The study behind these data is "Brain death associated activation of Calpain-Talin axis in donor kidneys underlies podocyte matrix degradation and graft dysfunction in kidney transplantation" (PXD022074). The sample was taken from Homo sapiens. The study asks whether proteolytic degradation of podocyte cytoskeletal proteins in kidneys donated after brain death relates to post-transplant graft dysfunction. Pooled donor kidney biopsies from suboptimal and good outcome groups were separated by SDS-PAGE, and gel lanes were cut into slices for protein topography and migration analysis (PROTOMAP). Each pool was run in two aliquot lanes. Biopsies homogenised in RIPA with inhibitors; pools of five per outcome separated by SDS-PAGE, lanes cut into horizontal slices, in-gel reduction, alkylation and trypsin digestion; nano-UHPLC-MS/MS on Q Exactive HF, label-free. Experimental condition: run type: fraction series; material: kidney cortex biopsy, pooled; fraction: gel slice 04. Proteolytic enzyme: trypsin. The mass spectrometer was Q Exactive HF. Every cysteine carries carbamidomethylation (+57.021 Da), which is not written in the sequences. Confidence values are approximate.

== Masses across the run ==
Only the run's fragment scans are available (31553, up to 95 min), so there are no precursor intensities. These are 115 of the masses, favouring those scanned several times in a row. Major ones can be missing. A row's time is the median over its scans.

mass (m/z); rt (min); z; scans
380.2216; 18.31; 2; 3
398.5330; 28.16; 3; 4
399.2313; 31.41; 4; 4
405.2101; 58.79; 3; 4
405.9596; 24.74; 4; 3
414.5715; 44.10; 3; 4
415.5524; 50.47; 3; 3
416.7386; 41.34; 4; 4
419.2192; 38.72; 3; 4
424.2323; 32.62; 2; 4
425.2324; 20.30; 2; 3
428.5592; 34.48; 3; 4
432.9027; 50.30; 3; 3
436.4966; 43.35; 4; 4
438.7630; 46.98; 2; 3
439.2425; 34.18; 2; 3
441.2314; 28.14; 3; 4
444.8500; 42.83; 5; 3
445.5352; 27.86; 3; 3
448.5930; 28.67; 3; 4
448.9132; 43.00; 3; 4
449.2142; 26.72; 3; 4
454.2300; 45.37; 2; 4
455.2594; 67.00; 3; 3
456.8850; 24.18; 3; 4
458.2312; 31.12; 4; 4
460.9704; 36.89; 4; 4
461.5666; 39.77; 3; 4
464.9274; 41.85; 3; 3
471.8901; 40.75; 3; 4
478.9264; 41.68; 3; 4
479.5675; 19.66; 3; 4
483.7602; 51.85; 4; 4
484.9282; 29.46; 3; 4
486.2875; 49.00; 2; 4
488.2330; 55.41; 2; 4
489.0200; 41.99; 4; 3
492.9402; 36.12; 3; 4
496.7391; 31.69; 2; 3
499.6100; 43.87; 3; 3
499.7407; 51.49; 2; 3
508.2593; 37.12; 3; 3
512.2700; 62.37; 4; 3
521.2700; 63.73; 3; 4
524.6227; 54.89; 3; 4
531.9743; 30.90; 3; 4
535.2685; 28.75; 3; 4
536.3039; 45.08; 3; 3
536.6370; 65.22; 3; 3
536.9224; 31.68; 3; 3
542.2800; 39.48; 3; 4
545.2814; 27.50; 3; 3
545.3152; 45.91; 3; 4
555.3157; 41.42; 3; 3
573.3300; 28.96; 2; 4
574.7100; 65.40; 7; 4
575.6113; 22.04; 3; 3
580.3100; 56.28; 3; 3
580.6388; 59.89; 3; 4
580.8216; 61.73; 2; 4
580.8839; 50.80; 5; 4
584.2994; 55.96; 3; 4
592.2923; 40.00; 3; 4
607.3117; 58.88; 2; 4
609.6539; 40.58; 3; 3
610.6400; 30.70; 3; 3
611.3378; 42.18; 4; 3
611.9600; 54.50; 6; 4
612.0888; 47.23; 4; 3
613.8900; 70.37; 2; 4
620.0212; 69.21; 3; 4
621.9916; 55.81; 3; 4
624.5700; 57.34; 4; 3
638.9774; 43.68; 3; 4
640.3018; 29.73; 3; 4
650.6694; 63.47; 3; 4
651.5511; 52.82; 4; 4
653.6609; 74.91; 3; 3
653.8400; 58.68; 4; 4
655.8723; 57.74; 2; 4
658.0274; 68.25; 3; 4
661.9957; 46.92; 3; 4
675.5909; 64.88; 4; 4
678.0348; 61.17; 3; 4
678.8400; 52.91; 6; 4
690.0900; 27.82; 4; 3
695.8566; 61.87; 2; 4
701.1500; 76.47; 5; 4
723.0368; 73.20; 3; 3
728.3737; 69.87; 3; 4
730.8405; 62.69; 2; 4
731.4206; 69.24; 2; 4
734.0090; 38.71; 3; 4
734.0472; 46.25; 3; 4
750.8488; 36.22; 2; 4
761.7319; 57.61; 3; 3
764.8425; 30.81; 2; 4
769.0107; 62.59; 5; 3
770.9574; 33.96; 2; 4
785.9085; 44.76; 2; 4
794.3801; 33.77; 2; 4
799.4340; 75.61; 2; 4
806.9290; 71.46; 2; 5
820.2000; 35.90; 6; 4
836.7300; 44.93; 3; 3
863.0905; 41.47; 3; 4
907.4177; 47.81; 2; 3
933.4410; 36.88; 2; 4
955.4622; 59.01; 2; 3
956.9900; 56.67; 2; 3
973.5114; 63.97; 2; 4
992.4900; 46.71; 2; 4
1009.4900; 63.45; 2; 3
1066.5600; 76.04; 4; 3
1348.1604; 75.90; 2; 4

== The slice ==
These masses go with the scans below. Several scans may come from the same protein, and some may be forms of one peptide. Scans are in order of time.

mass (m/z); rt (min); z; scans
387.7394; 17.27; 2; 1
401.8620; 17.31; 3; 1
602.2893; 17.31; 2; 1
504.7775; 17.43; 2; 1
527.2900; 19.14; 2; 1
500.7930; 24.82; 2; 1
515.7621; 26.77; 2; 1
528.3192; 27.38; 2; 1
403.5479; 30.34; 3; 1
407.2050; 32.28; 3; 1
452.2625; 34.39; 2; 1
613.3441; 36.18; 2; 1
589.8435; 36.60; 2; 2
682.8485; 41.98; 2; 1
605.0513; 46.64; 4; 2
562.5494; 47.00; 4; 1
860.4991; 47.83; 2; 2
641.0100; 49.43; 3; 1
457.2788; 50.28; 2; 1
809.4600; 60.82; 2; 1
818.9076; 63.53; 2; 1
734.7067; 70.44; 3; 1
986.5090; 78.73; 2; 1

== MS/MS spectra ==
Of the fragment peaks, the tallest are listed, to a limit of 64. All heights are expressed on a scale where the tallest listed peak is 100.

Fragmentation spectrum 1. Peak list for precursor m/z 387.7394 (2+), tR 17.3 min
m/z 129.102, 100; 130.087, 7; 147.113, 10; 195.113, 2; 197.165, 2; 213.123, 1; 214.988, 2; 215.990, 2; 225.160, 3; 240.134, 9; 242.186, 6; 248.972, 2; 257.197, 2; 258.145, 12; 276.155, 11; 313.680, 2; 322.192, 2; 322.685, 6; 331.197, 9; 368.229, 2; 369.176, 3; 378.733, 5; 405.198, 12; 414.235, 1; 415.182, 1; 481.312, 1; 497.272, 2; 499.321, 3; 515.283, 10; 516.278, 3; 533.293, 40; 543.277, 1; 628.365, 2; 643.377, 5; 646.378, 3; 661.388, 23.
Rank 1: IKSGLEK
Posterior probability: 60%
Lower-ranked matches: something else (confidence 40%)
Fragment annotation:
mz,ion
129.10,y1-H2O
130.09,y1-NH3
147.11,y1
225.16,b2-NH3
242.19,b2
258.15,y2-H2O
276.16,y2
322.19,y6-H2O^2
322.69,y6-NH3^2
331.20,y6^2
368.23,b4-H2O
378.73,prec-H2O^2
481.31,b5-H2O
499.32,b5
515.28,y5-H2O
533.29,y5
628.37,b6
643.38,y6-H2O
661.39,y6

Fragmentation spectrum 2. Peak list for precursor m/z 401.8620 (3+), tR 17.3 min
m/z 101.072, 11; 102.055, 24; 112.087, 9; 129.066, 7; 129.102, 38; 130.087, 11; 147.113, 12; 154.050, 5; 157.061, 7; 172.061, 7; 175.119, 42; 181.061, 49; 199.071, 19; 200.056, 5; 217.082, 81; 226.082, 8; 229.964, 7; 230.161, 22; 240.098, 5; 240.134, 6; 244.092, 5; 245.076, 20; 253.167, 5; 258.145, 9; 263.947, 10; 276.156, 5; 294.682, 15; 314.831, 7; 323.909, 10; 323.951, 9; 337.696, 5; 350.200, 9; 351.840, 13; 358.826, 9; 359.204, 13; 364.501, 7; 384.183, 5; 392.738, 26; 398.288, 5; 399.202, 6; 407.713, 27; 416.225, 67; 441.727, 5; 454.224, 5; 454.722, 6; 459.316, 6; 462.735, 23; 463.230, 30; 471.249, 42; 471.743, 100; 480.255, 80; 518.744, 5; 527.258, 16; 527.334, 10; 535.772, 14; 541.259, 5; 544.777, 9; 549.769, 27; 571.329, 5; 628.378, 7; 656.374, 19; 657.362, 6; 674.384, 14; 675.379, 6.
Rank 1: DEQNEEKRR
Posterior probability: 99%
Lower-ranked matches: n/a
Fragment annotation:
mz,ion
101.07,Q immonium
102.06,E immonium
112.09,R-NH3 immonium
175.12,y1
217.08,a2
226.08,int NE-H2O
230.16,y3^2
240.13,int EK-H2O
244.09,int NE
245.08,b2
258.15,int EK
294.68,y4^2
350.20,y5-H2O^2
359.20,y5^2
407.71,y6-NH3^2
416.23,y6^2
459.32,y3
471.25,y7-H2O^2
471.74,y7-NH3^2
480.26,y7^2
535.77,y8-H2O^2
544.78,y8^2
571.33,y4-NH3

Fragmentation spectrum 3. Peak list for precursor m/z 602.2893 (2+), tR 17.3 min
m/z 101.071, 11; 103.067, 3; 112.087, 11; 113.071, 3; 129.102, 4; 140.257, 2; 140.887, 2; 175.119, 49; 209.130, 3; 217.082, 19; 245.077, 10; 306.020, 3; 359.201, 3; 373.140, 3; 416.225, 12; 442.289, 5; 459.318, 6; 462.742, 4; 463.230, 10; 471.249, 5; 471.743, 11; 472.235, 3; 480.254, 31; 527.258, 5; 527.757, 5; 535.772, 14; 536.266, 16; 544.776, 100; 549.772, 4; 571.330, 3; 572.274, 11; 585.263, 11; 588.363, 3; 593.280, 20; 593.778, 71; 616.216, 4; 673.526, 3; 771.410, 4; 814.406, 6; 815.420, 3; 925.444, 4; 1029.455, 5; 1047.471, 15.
The same neutral mass as scan 2, in a different charge state and at about the same time. The peaks in common include scan 2's b2, y1, y3, y5^2, y6^2, y7^2 and y8^2.
Rank 1: DEQNEEKRR
Posterior probability: 99%
Lower-ranked matches: n/a
Fragment annotation:
mz,ion
101.07,Q immonium
112.09,R-NH3 immonium
175.12,y1
217.08,a2
245.08,b2
359.20,y5^2
373.14,b3
416.23,y6^2
442.29,y3-NH3
459.32,y3
471.25,y7-H2O^2
471.74,y7-NH3^2
480.25,y7^2
535.77,y8-H2O^2
536.27,y8-NH3^2
544.78,y8^2
571.33,y4-NH3
588.36,y4
593.28,prec-H2O^2
593.78,prec-NH3^2
616.22,b5
814.41,y6-NH3
1029.46,b8

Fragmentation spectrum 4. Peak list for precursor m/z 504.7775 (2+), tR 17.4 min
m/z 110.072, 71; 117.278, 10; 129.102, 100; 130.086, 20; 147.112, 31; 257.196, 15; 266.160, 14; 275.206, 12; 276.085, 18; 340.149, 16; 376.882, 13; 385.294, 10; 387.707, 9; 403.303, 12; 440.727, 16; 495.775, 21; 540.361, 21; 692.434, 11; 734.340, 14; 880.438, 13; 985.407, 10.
Rank 1: [-17.0265]-QEVEHKKK
Posterior probability: 99%
Lower-ranked matches: n/a
Fragment annotation:
mz,ion
110.07,H immonium
129.10,y1-H2O
130.09,y1-NH3
147.11,y1
257.20,y2-H2O
266.16,int HK
275.21,y2
340.15,b3
403.30,y3
495.78,prec-H2O^2
540.36,y4
734.34,b6

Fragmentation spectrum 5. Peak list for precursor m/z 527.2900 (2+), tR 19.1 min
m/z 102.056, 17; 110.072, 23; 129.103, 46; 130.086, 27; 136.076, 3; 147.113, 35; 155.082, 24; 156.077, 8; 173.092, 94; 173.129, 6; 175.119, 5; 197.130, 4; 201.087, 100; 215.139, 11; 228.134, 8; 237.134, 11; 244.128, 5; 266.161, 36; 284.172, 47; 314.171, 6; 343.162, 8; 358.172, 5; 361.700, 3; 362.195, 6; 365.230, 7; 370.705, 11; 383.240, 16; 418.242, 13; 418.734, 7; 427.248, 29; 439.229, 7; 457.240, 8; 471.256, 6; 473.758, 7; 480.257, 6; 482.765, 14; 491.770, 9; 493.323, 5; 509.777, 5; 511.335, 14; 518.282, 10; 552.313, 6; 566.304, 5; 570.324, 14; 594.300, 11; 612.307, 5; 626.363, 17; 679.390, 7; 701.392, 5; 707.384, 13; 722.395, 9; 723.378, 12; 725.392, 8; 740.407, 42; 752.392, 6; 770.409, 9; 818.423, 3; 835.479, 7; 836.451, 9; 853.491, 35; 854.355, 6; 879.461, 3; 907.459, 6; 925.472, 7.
Rank 1: AELNDKVHK
Posterior probability: 99%
Lower-ranked matches: n/a
Fragment annotation:
mz,ion
102.06,E immonium
110.07,H immonium
129.10,y1-H2O
130.09,y1-NH3
147.11,y1
173.09,a2
201.09,b2
228.13,int LN
237.13,int VH
244.13,int DK
266.16,y2-H2O
284.17,y2
314.17,b3
343.16,int LND
358.17,int NDK
361.70,y6-H2O^2
362.20,y6-NH3^2
365.23,y3-H2O
370.71,y6^2
383.24,y3
418.24,y7-H2O^2
418.73,y7-NH3^2
427.25,y7^2
457.24,int NDKV
471.26,int LNDK
480.26,int DKVH
482.77,y8-H2O^2
491.77,y8^2
493.32,y4-H2O
511.34,y4
518.28,prec-H2O^2
626.36,y5
722.40,y6-H2O
723.38,y6-NH3
740.41,y6
752.39,b7-H2O
770.41,b7
835.48,y7-H2O
853.49,y7
907.46,b8

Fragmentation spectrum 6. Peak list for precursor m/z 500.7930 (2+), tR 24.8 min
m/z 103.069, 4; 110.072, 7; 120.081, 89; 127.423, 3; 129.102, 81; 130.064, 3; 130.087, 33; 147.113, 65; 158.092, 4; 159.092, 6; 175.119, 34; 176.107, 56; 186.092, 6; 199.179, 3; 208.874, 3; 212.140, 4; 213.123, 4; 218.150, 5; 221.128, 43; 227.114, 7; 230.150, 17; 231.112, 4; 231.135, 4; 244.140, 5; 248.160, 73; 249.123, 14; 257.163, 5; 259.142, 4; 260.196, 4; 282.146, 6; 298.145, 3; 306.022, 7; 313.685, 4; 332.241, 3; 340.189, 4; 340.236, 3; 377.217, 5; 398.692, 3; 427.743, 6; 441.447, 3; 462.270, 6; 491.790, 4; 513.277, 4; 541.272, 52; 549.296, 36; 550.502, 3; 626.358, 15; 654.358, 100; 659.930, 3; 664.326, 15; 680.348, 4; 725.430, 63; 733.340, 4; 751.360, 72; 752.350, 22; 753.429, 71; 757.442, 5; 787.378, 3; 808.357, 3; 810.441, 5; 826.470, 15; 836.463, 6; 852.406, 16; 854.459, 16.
Rank 1: SRAPELVTK
Posterior probability: 98%
Lower-ranked matches: n/a
Fragment annotation:
mz,ion
129.10,y1-H2O
130.09,y1-NH3
147.11,y1
227.11,b2-NH3
230.15,y2-H2O
231.14,y2-NH3
244.14,b2
248.16,y2
298.15,b3-NH3
340.19,int PEL
377.22,b7^2
427.74,b8^2
491.79,prec-H2O^2
513.28,a5
541.27,b5
626.36,a6
654.36,b6
725.43,a7
753.43,b7
757.44,y7
836.46,b8-H2O
854.46,b8
Another precursor seems to contribute: FTSDSSVTR (2+, m/z 500.24): y1 175.12, b2 249.12, y4 462.27, y5 549.30, y6 664.33, y7 751.36, y8 852.41

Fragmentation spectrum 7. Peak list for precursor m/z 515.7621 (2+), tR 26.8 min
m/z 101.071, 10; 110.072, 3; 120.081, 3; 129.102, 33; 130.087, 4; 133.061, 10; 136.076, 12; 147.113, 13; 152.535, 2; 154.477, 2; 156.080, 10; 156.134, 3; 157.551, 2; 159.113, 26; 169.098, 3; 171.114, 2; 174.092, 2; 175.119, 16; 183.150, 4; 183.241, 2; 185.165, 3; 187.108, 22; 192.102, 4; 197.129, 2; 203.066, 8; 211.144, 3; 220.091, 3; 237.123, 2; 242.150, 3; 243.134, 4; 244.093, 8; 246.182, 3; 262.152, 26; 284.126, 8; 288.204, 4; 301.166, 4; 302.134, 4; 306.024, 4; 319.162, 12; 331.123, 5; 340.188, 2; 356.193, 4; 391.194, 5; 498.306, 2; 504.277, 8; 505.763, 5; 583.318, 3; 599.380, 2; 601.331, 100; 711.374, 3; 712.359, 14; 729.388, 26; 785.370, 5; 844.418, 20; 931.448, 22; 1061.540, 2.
Rank 1: VSDQPLESR
Posterior probability: 99%
Lower-ranked matches: n/a
Fragment annotation:
mz,ion
101.07,Q immonium
159.11,a2
169.10,b2-H2O
175.12,y1
183.15,int PL-CO
187.11,b2
203.07,int SD
211.14,int PL
243.13,int LE
244.09,int DQ
262.15,y2
284.13,b3-H2O
301.17,y5^2
302.13,b3
331.12,int SDQ
340.19,int PLE
356.19,y6-H2O^2
391.19,y3
504.28,y4
583.32,y5-H2O
601.33,y5
711.37,y6-H2O
712.36,y6-NH3
729.39,y6
844.42,y7
931.45,y8

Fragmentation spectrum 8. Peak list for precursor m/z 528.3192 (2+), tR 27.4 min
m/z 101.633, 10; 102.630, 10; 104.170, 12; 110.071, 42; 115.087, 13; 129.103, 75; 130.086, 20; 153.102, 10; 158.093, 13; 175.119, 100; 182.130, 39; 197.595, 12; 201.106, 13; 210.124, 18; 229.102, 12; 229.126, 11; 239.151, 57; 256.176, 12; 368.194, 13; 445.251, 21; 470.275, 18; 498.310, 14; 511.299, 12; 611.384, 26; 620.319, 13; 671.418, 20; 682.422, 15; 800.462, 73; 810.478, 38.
Rank 1: VRELIAQAR
Posterior probability: 99%
Lower-ranked matches: n/a
Fragment annotation:
mz,ion
158.09,y1-NH3
175.12,y1
229.13,y2-NH3
239.15,b2-NH3
256.18,b2
368.19,b3-NH3
445.25,y4
470.28,y8-NH3^2
611.38,b5
671.42,y6
682.42,b6
800.46,y7
810.48,b7

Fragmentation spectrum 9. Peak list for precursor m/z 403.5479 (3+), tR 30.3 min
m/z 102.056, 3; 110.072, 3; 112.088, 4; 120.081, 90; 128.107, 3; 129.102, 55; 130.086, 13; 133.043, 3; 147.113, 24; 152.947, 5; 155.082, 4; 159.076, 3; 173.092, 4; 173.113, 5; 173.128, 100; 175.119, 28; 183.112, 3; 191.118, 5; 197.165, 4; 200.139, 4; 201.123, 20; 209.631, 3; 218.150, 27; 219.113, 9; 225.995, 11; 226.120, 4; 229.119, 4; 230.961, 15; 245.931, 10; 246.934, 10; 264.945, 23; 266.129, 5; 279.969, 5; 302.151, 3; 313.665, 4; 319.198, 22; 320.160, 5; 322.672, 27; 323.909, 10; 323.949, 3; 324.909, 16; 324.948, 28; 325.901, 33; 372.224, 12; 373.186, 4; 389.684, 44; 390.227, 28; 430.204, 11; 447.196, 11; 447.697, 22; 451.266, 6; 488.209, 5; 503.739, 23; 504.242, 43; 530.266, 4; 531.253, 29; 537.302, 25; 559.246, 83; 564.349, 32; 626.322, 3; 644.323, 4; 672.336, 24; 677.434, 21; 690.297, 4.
Rank 1: ASRDEIFATAK
Posterior probability: 99%
Lower-ranked matches: n/a
Fragment annotation:
mz,ion
102.06,E immonium
112.09,R-NH3 immonium
120.08,F immonium
129.10,y1-H2O
130.09,y1-NH3
147.11,y1
159.08,b2
200.14,y2-H2O
201.12,y2-NH3
218.15,y2
302.15,int FAT-H2O
319.20,y3
320.16,int FAT
372.22,y4-H2O
430.20,b4
488.21,int SRDE
531.25,a5
537.30,y5
559.25,b5
672.34,b6

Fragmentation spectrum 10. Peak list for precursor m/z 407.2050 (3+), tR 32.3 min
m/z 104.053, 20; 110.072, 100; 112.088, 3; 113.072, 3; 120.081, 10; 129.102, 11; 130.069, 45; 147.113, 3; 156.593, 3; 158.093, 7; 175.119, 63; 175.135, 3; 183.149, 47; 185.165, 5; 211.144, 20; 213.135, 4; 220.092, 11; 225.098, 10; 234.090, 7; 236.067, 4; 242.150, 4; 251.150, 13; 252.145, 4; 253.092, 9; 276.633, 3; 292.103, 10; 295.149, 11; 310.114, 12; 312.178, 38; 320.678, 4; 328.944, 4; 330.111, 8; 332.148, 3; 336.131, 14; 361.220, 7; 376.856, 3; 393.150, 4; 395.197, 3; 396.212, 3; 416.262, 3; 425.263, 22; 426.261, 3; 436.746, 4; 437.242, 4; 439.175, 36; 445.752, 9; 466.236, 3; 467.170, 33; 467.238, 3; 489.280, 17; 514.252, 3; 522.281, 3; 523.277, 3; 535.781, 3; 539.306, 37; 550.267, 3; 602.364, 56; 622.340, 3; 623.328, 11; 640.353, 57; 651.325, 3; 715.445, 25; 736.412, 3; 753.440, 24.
Rank 1: [+26.0157]-MGDHLTNLHR
Posterior probability: 85%
Lower-ranked matches: something else (confidence 15%)
Fragment annotation:
mz,ion
104.05,M immonium
110.07,H immonium
112.09,R-NH3 immonium
130.07,a1
156.59,y2^2
158.09,y1-NH3
175.12,y1
213.14,y3^2
225.10,int DH-CO
234.09,b4^2
251.15,int HL
253.09,int DH
295.15,y2-NH3
310.11,int GDH
312.18,y2
320.68,y5^2
330.11,b3
332.15,b6-H2O^2
425.26,y3
436.75,y7-H2O^2
437.24,y7-NH3^2
439.18,a4
445.75,y7^2
467.17,b4
522.28,y4-NH3
539.31,y4
622.34,y5-H2O
623.33,y5-NH3
640.35,y5
736.41,y6-NH3
753.44,y6

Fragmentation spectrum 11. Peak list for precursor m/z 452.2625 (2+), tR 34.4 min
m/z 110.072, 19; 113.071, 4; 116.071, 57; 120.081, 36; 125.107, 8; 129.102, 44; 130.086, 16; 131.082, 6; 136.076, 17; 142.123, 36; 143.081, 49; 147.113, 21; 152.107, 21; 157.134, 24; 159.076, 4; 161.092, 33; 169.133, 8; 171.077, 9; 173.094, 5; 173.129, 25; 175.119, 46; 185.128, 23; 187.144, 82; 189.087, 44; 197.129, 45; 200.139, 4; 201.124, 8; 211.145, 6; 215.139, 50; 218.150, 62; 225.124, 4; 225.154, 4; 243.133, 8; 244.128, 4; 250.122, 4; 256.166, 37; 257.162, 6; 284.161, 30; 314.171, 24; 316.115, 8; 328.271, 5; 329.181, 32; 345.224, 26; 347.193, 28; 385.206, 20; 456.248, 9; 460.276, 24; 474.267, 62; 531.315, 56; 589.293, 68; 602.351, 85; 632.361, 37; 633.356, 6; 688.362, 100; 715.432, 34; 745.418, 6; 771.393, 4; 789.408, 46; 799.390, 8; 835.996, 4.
Rank 1: STIAALEAK
Posterior probability: 99%
Lower-ranked matches: n/a
Fragment annotation:
mz,ion
129.10,y1-H2O
130.09,y1-NH3
147.11,y1
161.09,a2
171.08,b2-H2O
189.09,b2
200.14,y2-H2O
201.12,y2-NH3
218.15,y2
256.17,int IAA
284.16,b3-H2O
314.17,int ALE
329.18,y3-H2O
347.19,y3
385.21,int AALE
460.28,y4
531.32,y5
602.35,y6
715.43,y7
Another precursor seems to contribute: LTVDEAVR (2+, m/z 451.75): y1 175.12, b2 215.14, y3 345.22, y4 474.27, y5 589.29, y6 688.36, y7 789.41

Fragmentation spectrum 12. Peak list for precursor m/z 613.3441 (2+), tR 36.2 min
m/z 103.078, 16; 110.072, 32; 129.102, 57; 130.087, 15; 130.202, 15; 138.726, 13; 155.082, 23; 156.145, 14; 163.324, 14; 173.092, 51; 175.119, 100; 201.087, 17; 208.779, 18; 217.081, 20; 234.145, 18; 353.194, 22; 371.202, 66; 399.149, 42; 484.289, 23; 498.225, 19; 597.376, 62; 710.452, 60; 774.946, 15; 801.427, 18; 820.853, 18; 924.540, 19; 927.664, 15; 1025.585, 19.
Rank 1: EATDVIIIHSK
Posterior probability: 99%
Lower-ranked matches: n/a
Fragment annotation:
mz,ion
110.07,H immonium
129.10,y1-H2O
130.09,y1-NH3
173.09,a2
201.09,b2
217.08,int TD
234.15,y2
353.19,y3-H2O
371.20,y3
399.15,b4-H2O
484.29,y4
498.23,b5-H2O
597.38,y5
710.45,y6
924.54,y8
1025.59,y9

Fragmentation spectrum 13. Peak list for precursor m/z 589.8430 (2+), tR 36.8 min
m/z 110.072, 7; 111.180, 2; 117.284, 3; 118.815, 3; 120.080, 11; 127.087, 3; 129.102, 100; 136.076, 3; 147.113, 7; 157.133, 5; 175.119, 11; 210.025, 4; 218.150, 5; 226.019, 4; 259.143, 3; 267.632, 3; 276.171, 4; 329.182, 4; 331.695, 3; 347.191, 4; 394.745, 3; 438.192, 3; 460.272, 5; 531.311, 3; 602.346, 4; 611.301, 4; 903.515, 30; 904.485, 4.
Compared with scan 11, this peptide measures about 275.16 Da heavier. Recurring here: scan 11's y1, y2, y3, y4, y5 and y6.
Rank 1: FKSTIAALEAK
Posterior probability: 95%
Lower-ranked matches: n/a
Fragment annotation:
mz,ion
120.08,F immonium
129.10,y1-H2O
147.11,y1
218.15,y2
259.14,b2-NH3
276.17,b2
329.18,y3-H2O
347.19,y3
460.27,y4
531.31,y5
602.35,y6
903.52,y9

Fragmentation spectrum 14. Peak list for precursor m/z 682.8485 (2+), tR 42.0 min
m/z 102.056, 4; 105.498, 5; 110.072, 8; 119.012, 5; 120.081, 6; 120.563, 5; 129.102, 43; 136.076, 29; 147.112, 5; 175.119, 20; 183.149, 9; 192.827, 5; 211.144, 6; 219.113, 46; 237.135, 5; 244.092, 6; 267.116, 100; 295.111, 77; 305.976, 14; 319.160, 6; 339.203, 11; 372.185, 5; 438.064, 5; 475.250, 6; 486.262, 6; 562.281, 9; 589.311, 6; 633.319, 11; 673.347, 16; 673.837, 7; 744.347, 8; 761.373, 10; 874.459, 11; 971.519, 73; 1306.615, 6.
Rank 1: YMVPLQASAQEK
Posterior probability: 99%
Lower-ranked matches: n/a
Fragment annotation:
mz,ion
102.06,E immonium
129.10,y1-H2O
136.08,Y immonium
147.11,y1
183.15,int PL-CO
211.14,int PL
267.12,a2
295.11,b2
339.20,int PLQ
372.19,y7-H2O^2
475.25,y4
486.26,y9^2
562.28,y5
633.32,y6
673.84,prec-H2O^2
744.35,y7-NH3
761.37,y7
874.46,y8
971.52,y9

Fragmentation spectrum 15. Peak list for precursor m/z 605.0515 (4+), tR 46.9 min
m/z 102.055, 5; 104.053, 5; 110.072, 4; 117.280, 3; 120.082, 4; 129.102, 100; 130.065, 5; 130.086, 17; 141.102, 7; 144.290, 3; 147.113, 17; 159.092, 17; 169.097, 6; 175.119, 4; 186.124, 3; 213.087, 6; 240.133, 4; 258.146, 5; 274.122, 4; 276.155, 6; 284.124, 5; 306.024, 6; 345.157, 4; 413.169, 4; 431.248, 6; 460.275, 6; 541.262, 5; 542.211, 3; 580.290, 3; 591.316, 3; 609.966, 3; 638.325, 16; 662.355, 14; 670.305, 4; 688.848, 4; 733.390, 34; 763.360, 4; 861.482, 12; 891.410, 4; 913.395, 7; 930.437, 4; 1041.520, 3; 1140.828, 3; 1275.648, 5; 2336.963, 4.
Rank 1: KPAEDEWGKTPDAMKAAMALEK
Posterior probability: 99%
Lower-ranked matches: n/a
Fragment annotation:
mz,ion
102.06,E immonium
104.05,M immonium
129.10,y1-H2O
130.07,y2-NH3^2
130.09,y1-NH3
141.10,int PA-CO
147.11,y1
159.09,W immonium
169.10,int PA
186.12,int GK
213.09,int PD
258.15,y2-H2O
274.12,int AAM
276.16,y2
284.12,int PDA
345.16,int AAMA
413.17,int PAED
431.25,y8^2
460.28,y4
541.26,b5
542.21,int PAEDE
591.32,y5
638.33,y12^2
662.36,y6
670.31,b6
688.85,y13^2
733.39,y7
861.48,y8
913.40,b8
1275.65,y12

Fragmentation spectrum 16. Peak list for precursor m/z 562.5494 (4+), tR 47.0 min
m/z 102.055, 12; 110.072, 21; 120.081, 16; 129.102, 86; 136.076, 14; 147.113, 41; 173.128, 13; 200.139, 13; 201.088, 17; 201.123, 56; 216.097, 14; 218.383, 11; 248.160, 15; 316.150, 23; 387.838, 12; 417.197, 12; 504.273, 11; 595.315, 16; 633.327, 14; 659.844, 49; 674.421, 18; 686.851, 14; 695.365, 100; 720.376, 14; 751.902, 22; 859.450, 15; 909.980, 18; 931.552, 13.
Rank 1: ISDLTTNLAEEEEKAKNLTK
Posterior probability: 99%
Lower-ranked matches: n/a
Fragment annotation:
mz,ion
102.06,E immonium
129.10,y1-H2O
147.11,y1
173.13,a2
200.14,int KA
201.09,int AE
201.12,b2
216.10,int TN
248.16,y2
316.15,b3
417.20,int SDLT
595.32,y10^2
659.84,y11^2
674.42,y6
686.85,y12-NH3^2
695.37,y12^2
751.90,y13^2
859.45,y15^2
909.98,y16^2
931.55,y8

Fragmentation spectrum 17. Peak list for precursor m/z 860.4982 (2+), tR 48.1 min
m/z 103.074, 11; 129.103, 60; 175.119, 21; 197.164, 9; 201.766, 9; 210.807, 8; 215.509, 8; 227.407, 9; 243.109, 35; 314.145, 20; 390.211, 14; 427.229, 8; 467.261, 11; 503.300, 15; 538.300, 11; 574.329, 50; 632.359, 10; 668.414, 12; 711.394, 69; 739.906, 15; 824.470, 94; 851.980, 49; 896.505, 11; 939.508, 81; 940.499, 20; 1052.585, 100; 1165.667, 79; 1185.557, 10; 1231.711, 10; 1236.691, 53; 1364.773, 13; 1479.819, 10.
Rank 1: KLNQALLDLHALGSAR
Posterior probability: 99%
Lower-ranked matches: n/a
Fragment annotation:
mz,ion
175.12,y1
243.11,int NQ
314.15,int NQA
390.21,y4
427.23,int LNQA
467.26,b4-NH3
503.30,y5
538.30,b5-NH3
574.33,y6
668.41,b6
711.39,y7
739.91,y14^2
824.47,y8
851.98,prec-NH3^2
896.51,b8
939.51,y9
1052.59,y10
1165.67,y11
1236.69,y12
1364.77,y13

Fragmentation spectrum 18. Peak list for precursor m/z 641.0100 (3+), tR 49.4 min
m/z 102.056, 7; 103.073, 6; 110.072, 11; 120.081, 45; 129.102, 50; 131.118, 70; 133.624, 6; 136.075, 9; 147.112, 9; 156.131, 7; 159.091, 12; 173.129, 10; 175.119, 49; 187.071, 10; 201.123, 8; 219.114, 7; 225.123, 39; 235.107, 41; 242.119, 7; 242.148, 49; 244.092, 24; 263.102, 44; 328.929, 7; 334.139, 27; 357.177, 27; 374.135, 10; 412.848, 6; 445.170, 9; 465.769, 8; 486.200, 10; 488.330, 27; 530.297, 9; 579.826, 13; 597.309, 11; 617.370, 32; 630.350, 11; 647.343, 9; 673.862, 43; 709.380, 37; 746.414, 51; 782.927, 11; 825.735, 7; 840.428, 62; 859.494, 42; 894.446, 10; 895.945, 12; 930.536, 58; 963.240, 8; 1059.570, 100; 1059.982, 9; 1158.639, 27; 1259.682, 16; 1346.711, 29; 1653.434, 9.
Rank 1: LQDFASTVEALEEGKKR
Posterior probability: 90%
Lower-ranked matches: n/a
Fragment annotation:
mz,ion
102.06,E immonium
120.08,F immonium
173.13,int TV-CO
175.12,y1
187.07,int EG
201.12,int TV
225.12,b2-NH3
235.11,int DF-CO
242.15,b2
244.09,int QD
263.10,int DF
334.14,int DFA
357.18,b3
465.77,y8^2
488.33,y4
530.30,y9^2
579.83,y10^2
617.37,y5
630.35,y11^2
673.86,y12^2
709.38,y13^2
746.41,y6
782.93,y14^2
840.43,y15^2
859.49,y7
895.95,y16-NH3^2
930.54,y8
1059.57,y9
1158.64,y10
1259.68,y11
1346.71,y12

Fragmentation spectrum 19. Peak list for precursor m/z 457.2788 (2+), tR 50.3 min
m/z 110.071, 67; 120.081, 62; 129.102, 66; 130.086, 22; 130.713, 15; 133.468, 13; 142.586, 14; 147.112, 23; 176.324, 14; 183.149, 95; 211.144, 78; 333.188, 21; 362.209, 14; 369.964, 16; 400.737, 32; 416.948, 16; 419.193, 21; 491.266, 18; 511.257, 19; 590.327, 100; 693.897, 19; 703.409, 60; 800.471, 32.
Rank 1: LPLVASWK
Posterior probability: 99%
Lower-ranked matches: n/a
Fragment annotation:
mz,ion
129.10,y1-H2O
130.09,y1-NH3
147.11,y1
183.15,a2
211.14,b2
333.19,y2
400.74,y7^2
491.27,y4
590.33,y5
703.41,y6
800.47,y7

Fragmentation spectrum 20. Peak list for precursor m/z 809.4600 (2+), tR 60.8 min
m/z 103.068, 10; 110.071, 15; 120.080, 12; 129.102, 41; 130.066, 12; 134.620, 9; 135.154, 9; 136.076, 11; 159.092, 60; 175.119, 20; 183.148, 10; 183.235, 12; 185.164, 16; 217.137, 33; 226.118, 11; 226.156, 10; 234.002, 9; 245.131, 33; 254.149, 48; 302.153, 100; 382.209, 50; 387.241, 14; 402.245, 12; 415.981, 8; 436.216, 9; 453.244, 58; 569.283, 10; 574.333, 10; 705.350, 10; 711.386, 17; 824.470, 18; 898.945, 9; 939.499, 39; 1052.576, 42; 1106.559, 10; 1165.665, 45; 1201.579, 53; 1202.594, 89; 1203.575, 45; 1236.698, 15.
Relative to scan 17, this peptide measures about 102.08 Da lighter. Recurring here: scan 17's y1, y6, y7, y8, y9, y10, y11 and y12.
Rank 1: [+26.0157]-LNQALLDLHALGSAR
Posterior probability: 85%
Lower-ranked matches: something else (confidence 15%)
Fragment annotation:
mz,ion
110.07,H immonium
175.12,y1
226.16,a2
254.15,b2
382.21,b3
436.22,b4-NH3
453.24,b4
574.33,y6
711.39,y7
824.47,y8
939.50,y9
1052.58,y10
1165.67,y11
1236.70,y12

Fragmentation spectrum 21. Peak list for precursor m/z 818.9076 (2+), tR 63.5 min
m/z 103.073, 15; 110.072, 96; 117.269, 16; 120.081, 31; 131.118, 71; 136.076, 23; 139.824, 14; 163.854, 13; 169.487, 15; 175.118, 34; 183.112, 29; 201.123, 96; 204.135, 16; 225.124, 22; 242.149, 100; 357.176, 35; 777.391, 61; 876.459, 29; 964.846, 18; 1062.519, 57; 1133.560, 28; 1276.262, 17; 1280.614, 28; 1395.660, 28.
Rank 1: LQDFASTVEALEEGK
Posterior probability: 90%
Lower-ranked matches: n/a
Fragment annotation:
mz,ion
120.08,F immonium
204.14,y2
225.12,b2-NH3
242.15,b2
357.18,b3
1062.52,b10
1133.56,y11
1280.61,y12
1395.66,y13

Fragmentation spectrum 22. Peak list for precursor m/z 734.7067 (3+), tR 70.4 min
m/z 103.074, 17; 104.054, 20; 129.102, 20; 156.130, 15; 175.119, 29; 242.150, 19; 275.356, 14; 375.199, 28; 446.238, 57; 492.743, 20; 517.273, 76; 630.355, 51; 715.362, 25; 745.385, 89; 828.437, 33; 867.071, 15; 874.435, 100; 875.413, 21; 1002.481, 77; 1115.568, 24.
Rank 1: AKSLEADLMQLQEDLAAAER
Posterior probability: 99%
Lower-ranked matches: n/a
Fragment annotation:
mz,ion
104.05,M immonium
175.12,y1
242.15,int QL
375.20,y3
446.24,y4
492.74,y9-H2O^2
517.27,y5
630.36,y6
715.36,b7
745.39,y7
828.44,b8
874.44,y8
1002.48,y9
1115.57,y10

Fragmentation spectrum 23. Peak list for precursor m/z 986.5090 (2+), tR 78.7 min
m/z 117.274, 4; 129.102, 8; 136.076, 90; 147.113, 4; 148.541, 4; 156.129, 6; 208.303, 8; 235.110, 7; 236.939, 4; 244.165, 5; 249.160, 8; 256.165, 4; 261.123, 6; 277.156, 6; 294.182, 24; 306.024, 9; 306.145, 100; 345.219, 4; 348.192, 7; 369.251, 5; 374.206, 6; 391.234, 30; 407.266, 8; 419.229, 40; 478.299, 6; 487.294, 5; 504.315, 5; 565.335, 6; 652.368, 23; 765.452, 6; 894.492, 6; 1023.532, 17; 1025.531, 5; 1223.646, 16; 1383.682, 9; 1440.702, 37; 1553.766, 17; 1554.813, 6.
Rank 1: AAYLLGCSLEELSSAIFK
Posterior probability: 99%
Lower-ranked matches: n/a
Fragment annotation:
mz,ion
129.10,y1-H2O
136.08,Y immonium
147.11,y1
235.11,int AY
277.16,y2-NH3
294.18,y2
306.15,b3
348.19,int AYL
391.23,a4
407.27,y3
419.23,b4
478.30,y4
565.34,y5
652.37,y6
765.45,y7
894.49,y8
1023.53,y9
1223.65,y11
1383.68,y12
1440.70,y13

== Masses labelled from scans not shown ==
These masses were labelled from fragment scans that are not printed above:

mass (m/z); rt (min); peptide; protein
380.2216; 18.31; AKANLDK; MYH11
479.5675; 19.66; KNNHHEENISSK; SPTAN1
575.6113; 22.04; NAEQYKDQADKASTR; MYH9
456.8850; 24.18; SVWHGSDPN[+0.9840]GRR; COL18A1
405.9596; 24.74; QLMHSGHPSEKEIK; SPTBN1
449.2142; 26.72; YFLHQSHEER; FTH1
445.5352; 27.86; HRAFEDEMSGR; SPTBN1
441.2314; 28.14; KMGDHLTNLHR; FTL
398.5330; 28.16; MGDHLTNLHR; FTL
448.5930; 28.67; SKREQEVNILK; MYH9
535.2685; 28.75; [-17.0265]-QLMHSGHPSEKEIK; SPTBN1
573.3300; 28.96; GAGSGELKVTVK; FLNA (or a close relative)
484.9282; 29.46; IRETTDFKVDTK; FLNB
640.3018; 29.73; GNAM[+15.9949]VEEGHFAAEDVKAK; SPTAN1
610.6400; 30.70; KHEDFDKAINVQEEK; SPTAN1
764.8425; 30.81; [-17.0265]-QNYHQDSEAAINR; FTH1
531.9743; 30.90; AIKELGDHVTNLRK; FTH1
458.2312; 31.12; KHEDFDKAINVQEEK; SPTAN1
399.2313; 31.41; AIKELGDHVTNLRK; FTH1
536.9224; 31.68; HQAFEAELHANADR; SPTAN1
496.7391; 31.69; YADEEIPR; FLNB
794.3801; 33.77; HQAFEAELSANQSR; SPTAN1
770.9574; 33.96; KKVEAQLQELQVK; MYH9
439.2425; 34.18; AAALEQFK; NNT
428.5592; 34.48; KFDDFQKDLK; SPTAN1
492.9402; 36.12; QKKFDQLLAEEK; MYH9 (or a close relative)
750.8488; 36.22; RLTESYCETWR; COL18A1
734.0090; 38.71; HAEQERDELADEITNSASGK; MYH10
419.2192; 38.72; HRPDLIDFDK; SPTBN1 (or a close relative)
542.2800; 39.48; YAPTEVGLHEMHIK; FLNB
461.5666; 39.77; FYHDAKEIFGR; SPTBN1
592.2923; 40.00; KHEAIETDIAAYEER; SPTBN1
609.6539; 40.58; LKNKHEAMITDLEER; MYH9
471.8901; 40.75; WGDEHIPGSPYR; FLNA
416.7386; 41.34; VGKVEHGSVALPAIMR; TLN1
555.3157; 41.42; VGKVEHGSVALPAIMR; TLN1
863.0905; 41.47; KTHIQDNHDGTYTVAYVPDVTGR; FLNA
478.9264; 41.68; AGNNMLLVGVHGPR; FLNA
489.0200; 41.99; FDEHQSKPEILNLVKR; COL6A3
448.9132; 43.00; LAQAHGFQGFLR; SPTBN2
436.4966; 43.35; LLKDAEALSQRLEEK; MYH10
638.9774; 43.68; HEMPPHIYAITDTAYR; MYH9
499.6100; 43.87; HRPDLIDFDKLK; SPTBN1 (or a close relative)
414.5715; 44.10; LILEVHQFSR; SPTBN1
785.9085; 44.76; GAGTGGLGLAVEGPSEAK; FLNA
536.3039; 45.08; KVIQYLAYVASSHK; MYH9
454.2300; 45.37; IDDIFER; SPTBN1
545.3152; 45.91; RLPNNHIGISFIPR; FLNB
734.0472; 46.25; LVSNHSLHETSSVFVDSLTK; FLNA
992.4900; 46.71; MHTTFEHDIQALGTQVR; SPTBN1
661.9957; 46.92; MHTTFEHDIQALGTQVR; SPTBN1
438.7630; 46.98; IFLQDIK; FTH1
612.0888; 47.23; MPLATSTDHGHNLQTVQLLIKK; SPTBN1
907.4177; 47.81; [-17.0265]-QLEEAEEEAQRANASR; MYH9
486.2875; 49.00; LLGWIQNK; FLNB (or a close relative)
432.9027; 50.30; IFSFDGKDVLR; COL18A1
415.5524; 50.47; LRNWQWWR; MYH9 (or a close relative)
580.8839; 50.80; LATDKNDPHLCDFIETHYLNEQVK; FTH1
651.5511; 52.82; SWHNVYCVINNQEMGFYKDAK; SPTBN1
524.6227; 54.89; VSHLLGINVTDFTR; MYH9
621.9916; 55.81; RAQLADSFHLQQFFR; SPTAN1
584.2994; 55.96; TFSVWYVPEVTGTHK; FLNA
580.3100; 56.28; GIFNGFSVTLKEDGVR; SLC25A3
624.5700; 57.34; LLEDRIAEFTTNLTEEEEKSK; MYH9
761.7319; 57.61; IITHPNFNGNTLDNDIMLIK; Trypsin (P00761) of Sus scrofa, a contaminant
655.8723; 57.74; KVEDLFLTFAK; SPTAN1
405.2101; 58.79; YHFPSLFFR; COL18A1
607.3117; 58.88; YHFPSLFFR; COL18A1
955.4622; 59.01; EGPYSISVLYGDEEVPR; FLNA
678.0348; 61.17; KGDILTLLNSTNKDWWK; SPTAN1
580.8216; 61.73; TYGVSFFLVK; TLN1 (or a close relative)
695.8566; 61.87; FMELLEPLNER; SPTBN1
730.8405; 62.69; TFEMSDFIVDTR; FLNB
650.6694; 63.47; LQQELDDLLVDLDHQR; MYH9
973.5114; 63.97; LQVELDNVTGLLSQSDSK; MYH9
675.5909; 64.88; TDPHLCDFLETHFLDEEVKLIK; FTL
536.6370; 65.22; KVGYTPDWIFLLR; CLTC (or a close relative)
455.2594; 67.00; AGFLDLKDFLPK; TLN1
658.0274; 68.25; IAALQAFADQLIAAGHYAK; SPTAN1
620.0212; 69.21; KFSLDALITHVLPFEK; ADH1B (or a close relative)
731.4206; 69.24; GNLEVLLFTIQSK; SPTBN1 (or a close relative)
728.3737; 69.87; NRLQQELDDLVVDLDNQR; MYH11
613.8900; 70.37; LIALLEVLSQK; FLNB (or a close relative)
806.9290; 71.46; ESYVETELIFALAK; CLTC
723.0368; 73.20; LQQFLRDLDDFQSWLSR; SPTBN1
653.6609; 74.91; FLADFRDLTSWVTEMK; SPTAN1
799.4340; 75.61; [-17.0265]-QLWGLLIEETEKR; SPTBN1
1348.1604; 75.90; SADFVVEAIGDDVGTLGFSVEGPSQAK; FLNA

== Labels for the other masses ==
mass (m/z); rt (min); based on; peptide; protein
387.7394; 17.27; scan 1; IKSGLEK (uncertain); -
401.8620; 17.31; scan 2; DEQNEEKRR; MYH11
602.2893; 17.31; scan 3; DEQNEEKRR; MYH11
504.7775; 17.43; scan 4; [-17.0265]-QEVEHKKK; MYH11
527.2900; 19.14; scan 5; AELNDKVHK; MYH11
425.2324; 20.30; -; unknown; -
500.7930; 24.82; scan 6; SRAPELVTK; MYO18A
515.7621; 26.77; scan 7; VSDQPLESR; EHHADH
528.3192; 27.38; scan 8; VRELIAQAR; LAMA5
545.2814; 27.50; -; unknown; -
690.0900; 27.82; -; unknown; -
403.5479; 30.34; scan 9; ASRDEIFATAK; MYH11
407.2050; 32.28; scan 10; [+26.0157]-MGDHLTNLHR; FTL
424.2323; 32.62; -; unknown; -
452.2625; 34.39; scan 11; STIAALEAK; MYH11
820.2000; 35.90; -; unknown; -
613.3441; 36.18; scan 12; EATDVIIIHSK; ANPEP
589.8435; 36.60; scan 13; FKSTIAALEAK; MYH11
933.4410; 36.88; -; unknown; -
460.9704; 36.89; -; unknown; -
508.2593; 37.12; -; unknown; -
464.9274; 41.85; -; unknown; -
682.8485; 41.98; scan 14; YMVPLQASAQEK; SLC22A6
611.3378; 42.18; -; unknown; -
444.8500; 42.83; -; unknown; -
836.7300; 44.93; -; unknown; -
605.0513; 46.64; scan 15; KPAEDEWGKTPDAMKAAMALEK; FTL
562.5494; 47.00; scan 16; ISDLTTNLAEEEEKAKNLTK; MYH11
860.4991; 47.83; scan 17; KLNQALLDLHALGSAR; FTL
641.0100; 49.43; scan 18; LQDFASTVEALEEGKKR; MYH11
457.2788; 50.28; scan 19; LPLVASWK; SLC36A2
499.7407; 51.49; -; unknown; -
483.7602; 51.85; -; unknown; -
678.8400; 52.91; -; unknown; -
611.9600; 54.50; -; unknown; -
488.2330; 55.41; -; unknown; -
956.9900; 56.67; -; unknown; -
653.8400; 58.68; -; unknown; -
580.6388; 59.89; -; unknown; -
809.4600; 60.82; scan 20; [+26.0157]-LNQALLDLHALGSAR; FTL
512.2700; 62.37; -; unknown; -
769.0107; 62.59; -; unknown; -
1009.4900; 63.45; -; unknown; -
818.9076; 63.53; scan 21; LQDFASTVEALEEGK; MYH11
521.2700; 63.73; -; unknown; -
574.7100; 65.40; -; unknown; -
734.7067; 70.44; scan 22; AKSLEADLMQLQEDLAAAER; MYH11
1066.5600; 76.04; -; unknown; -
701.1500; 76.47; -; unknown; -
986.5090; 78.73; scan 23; AAYLLGCSLEELSSAIFK; MYO18A

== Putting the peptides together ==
- Scans 2, 3, 4, 5, 9, 11, 13, 16, 18, 21 and 22: 10 peptides of Myosin-11 (MYH11, P35749). These scans cover residues 1008-1027, 1248-1255, 1276-1284, 1380-1396, 1584-1592, 1666-1676, 1682-1701 and 1812-1822 of its 1972 residues.
- Scans 6 and 23: 2 peptides of Unconventional myosin-XVIIIa (MYO18A, Q92614). These scans cover residues 191-199 and 698-715 of its 2054 residues.
- Scans 10, 15, 17 and 20: 4 peptides of Ferritin light chain (FTL, P02792). These scans cover residues 84-121 and 145-154 of its 175 residues.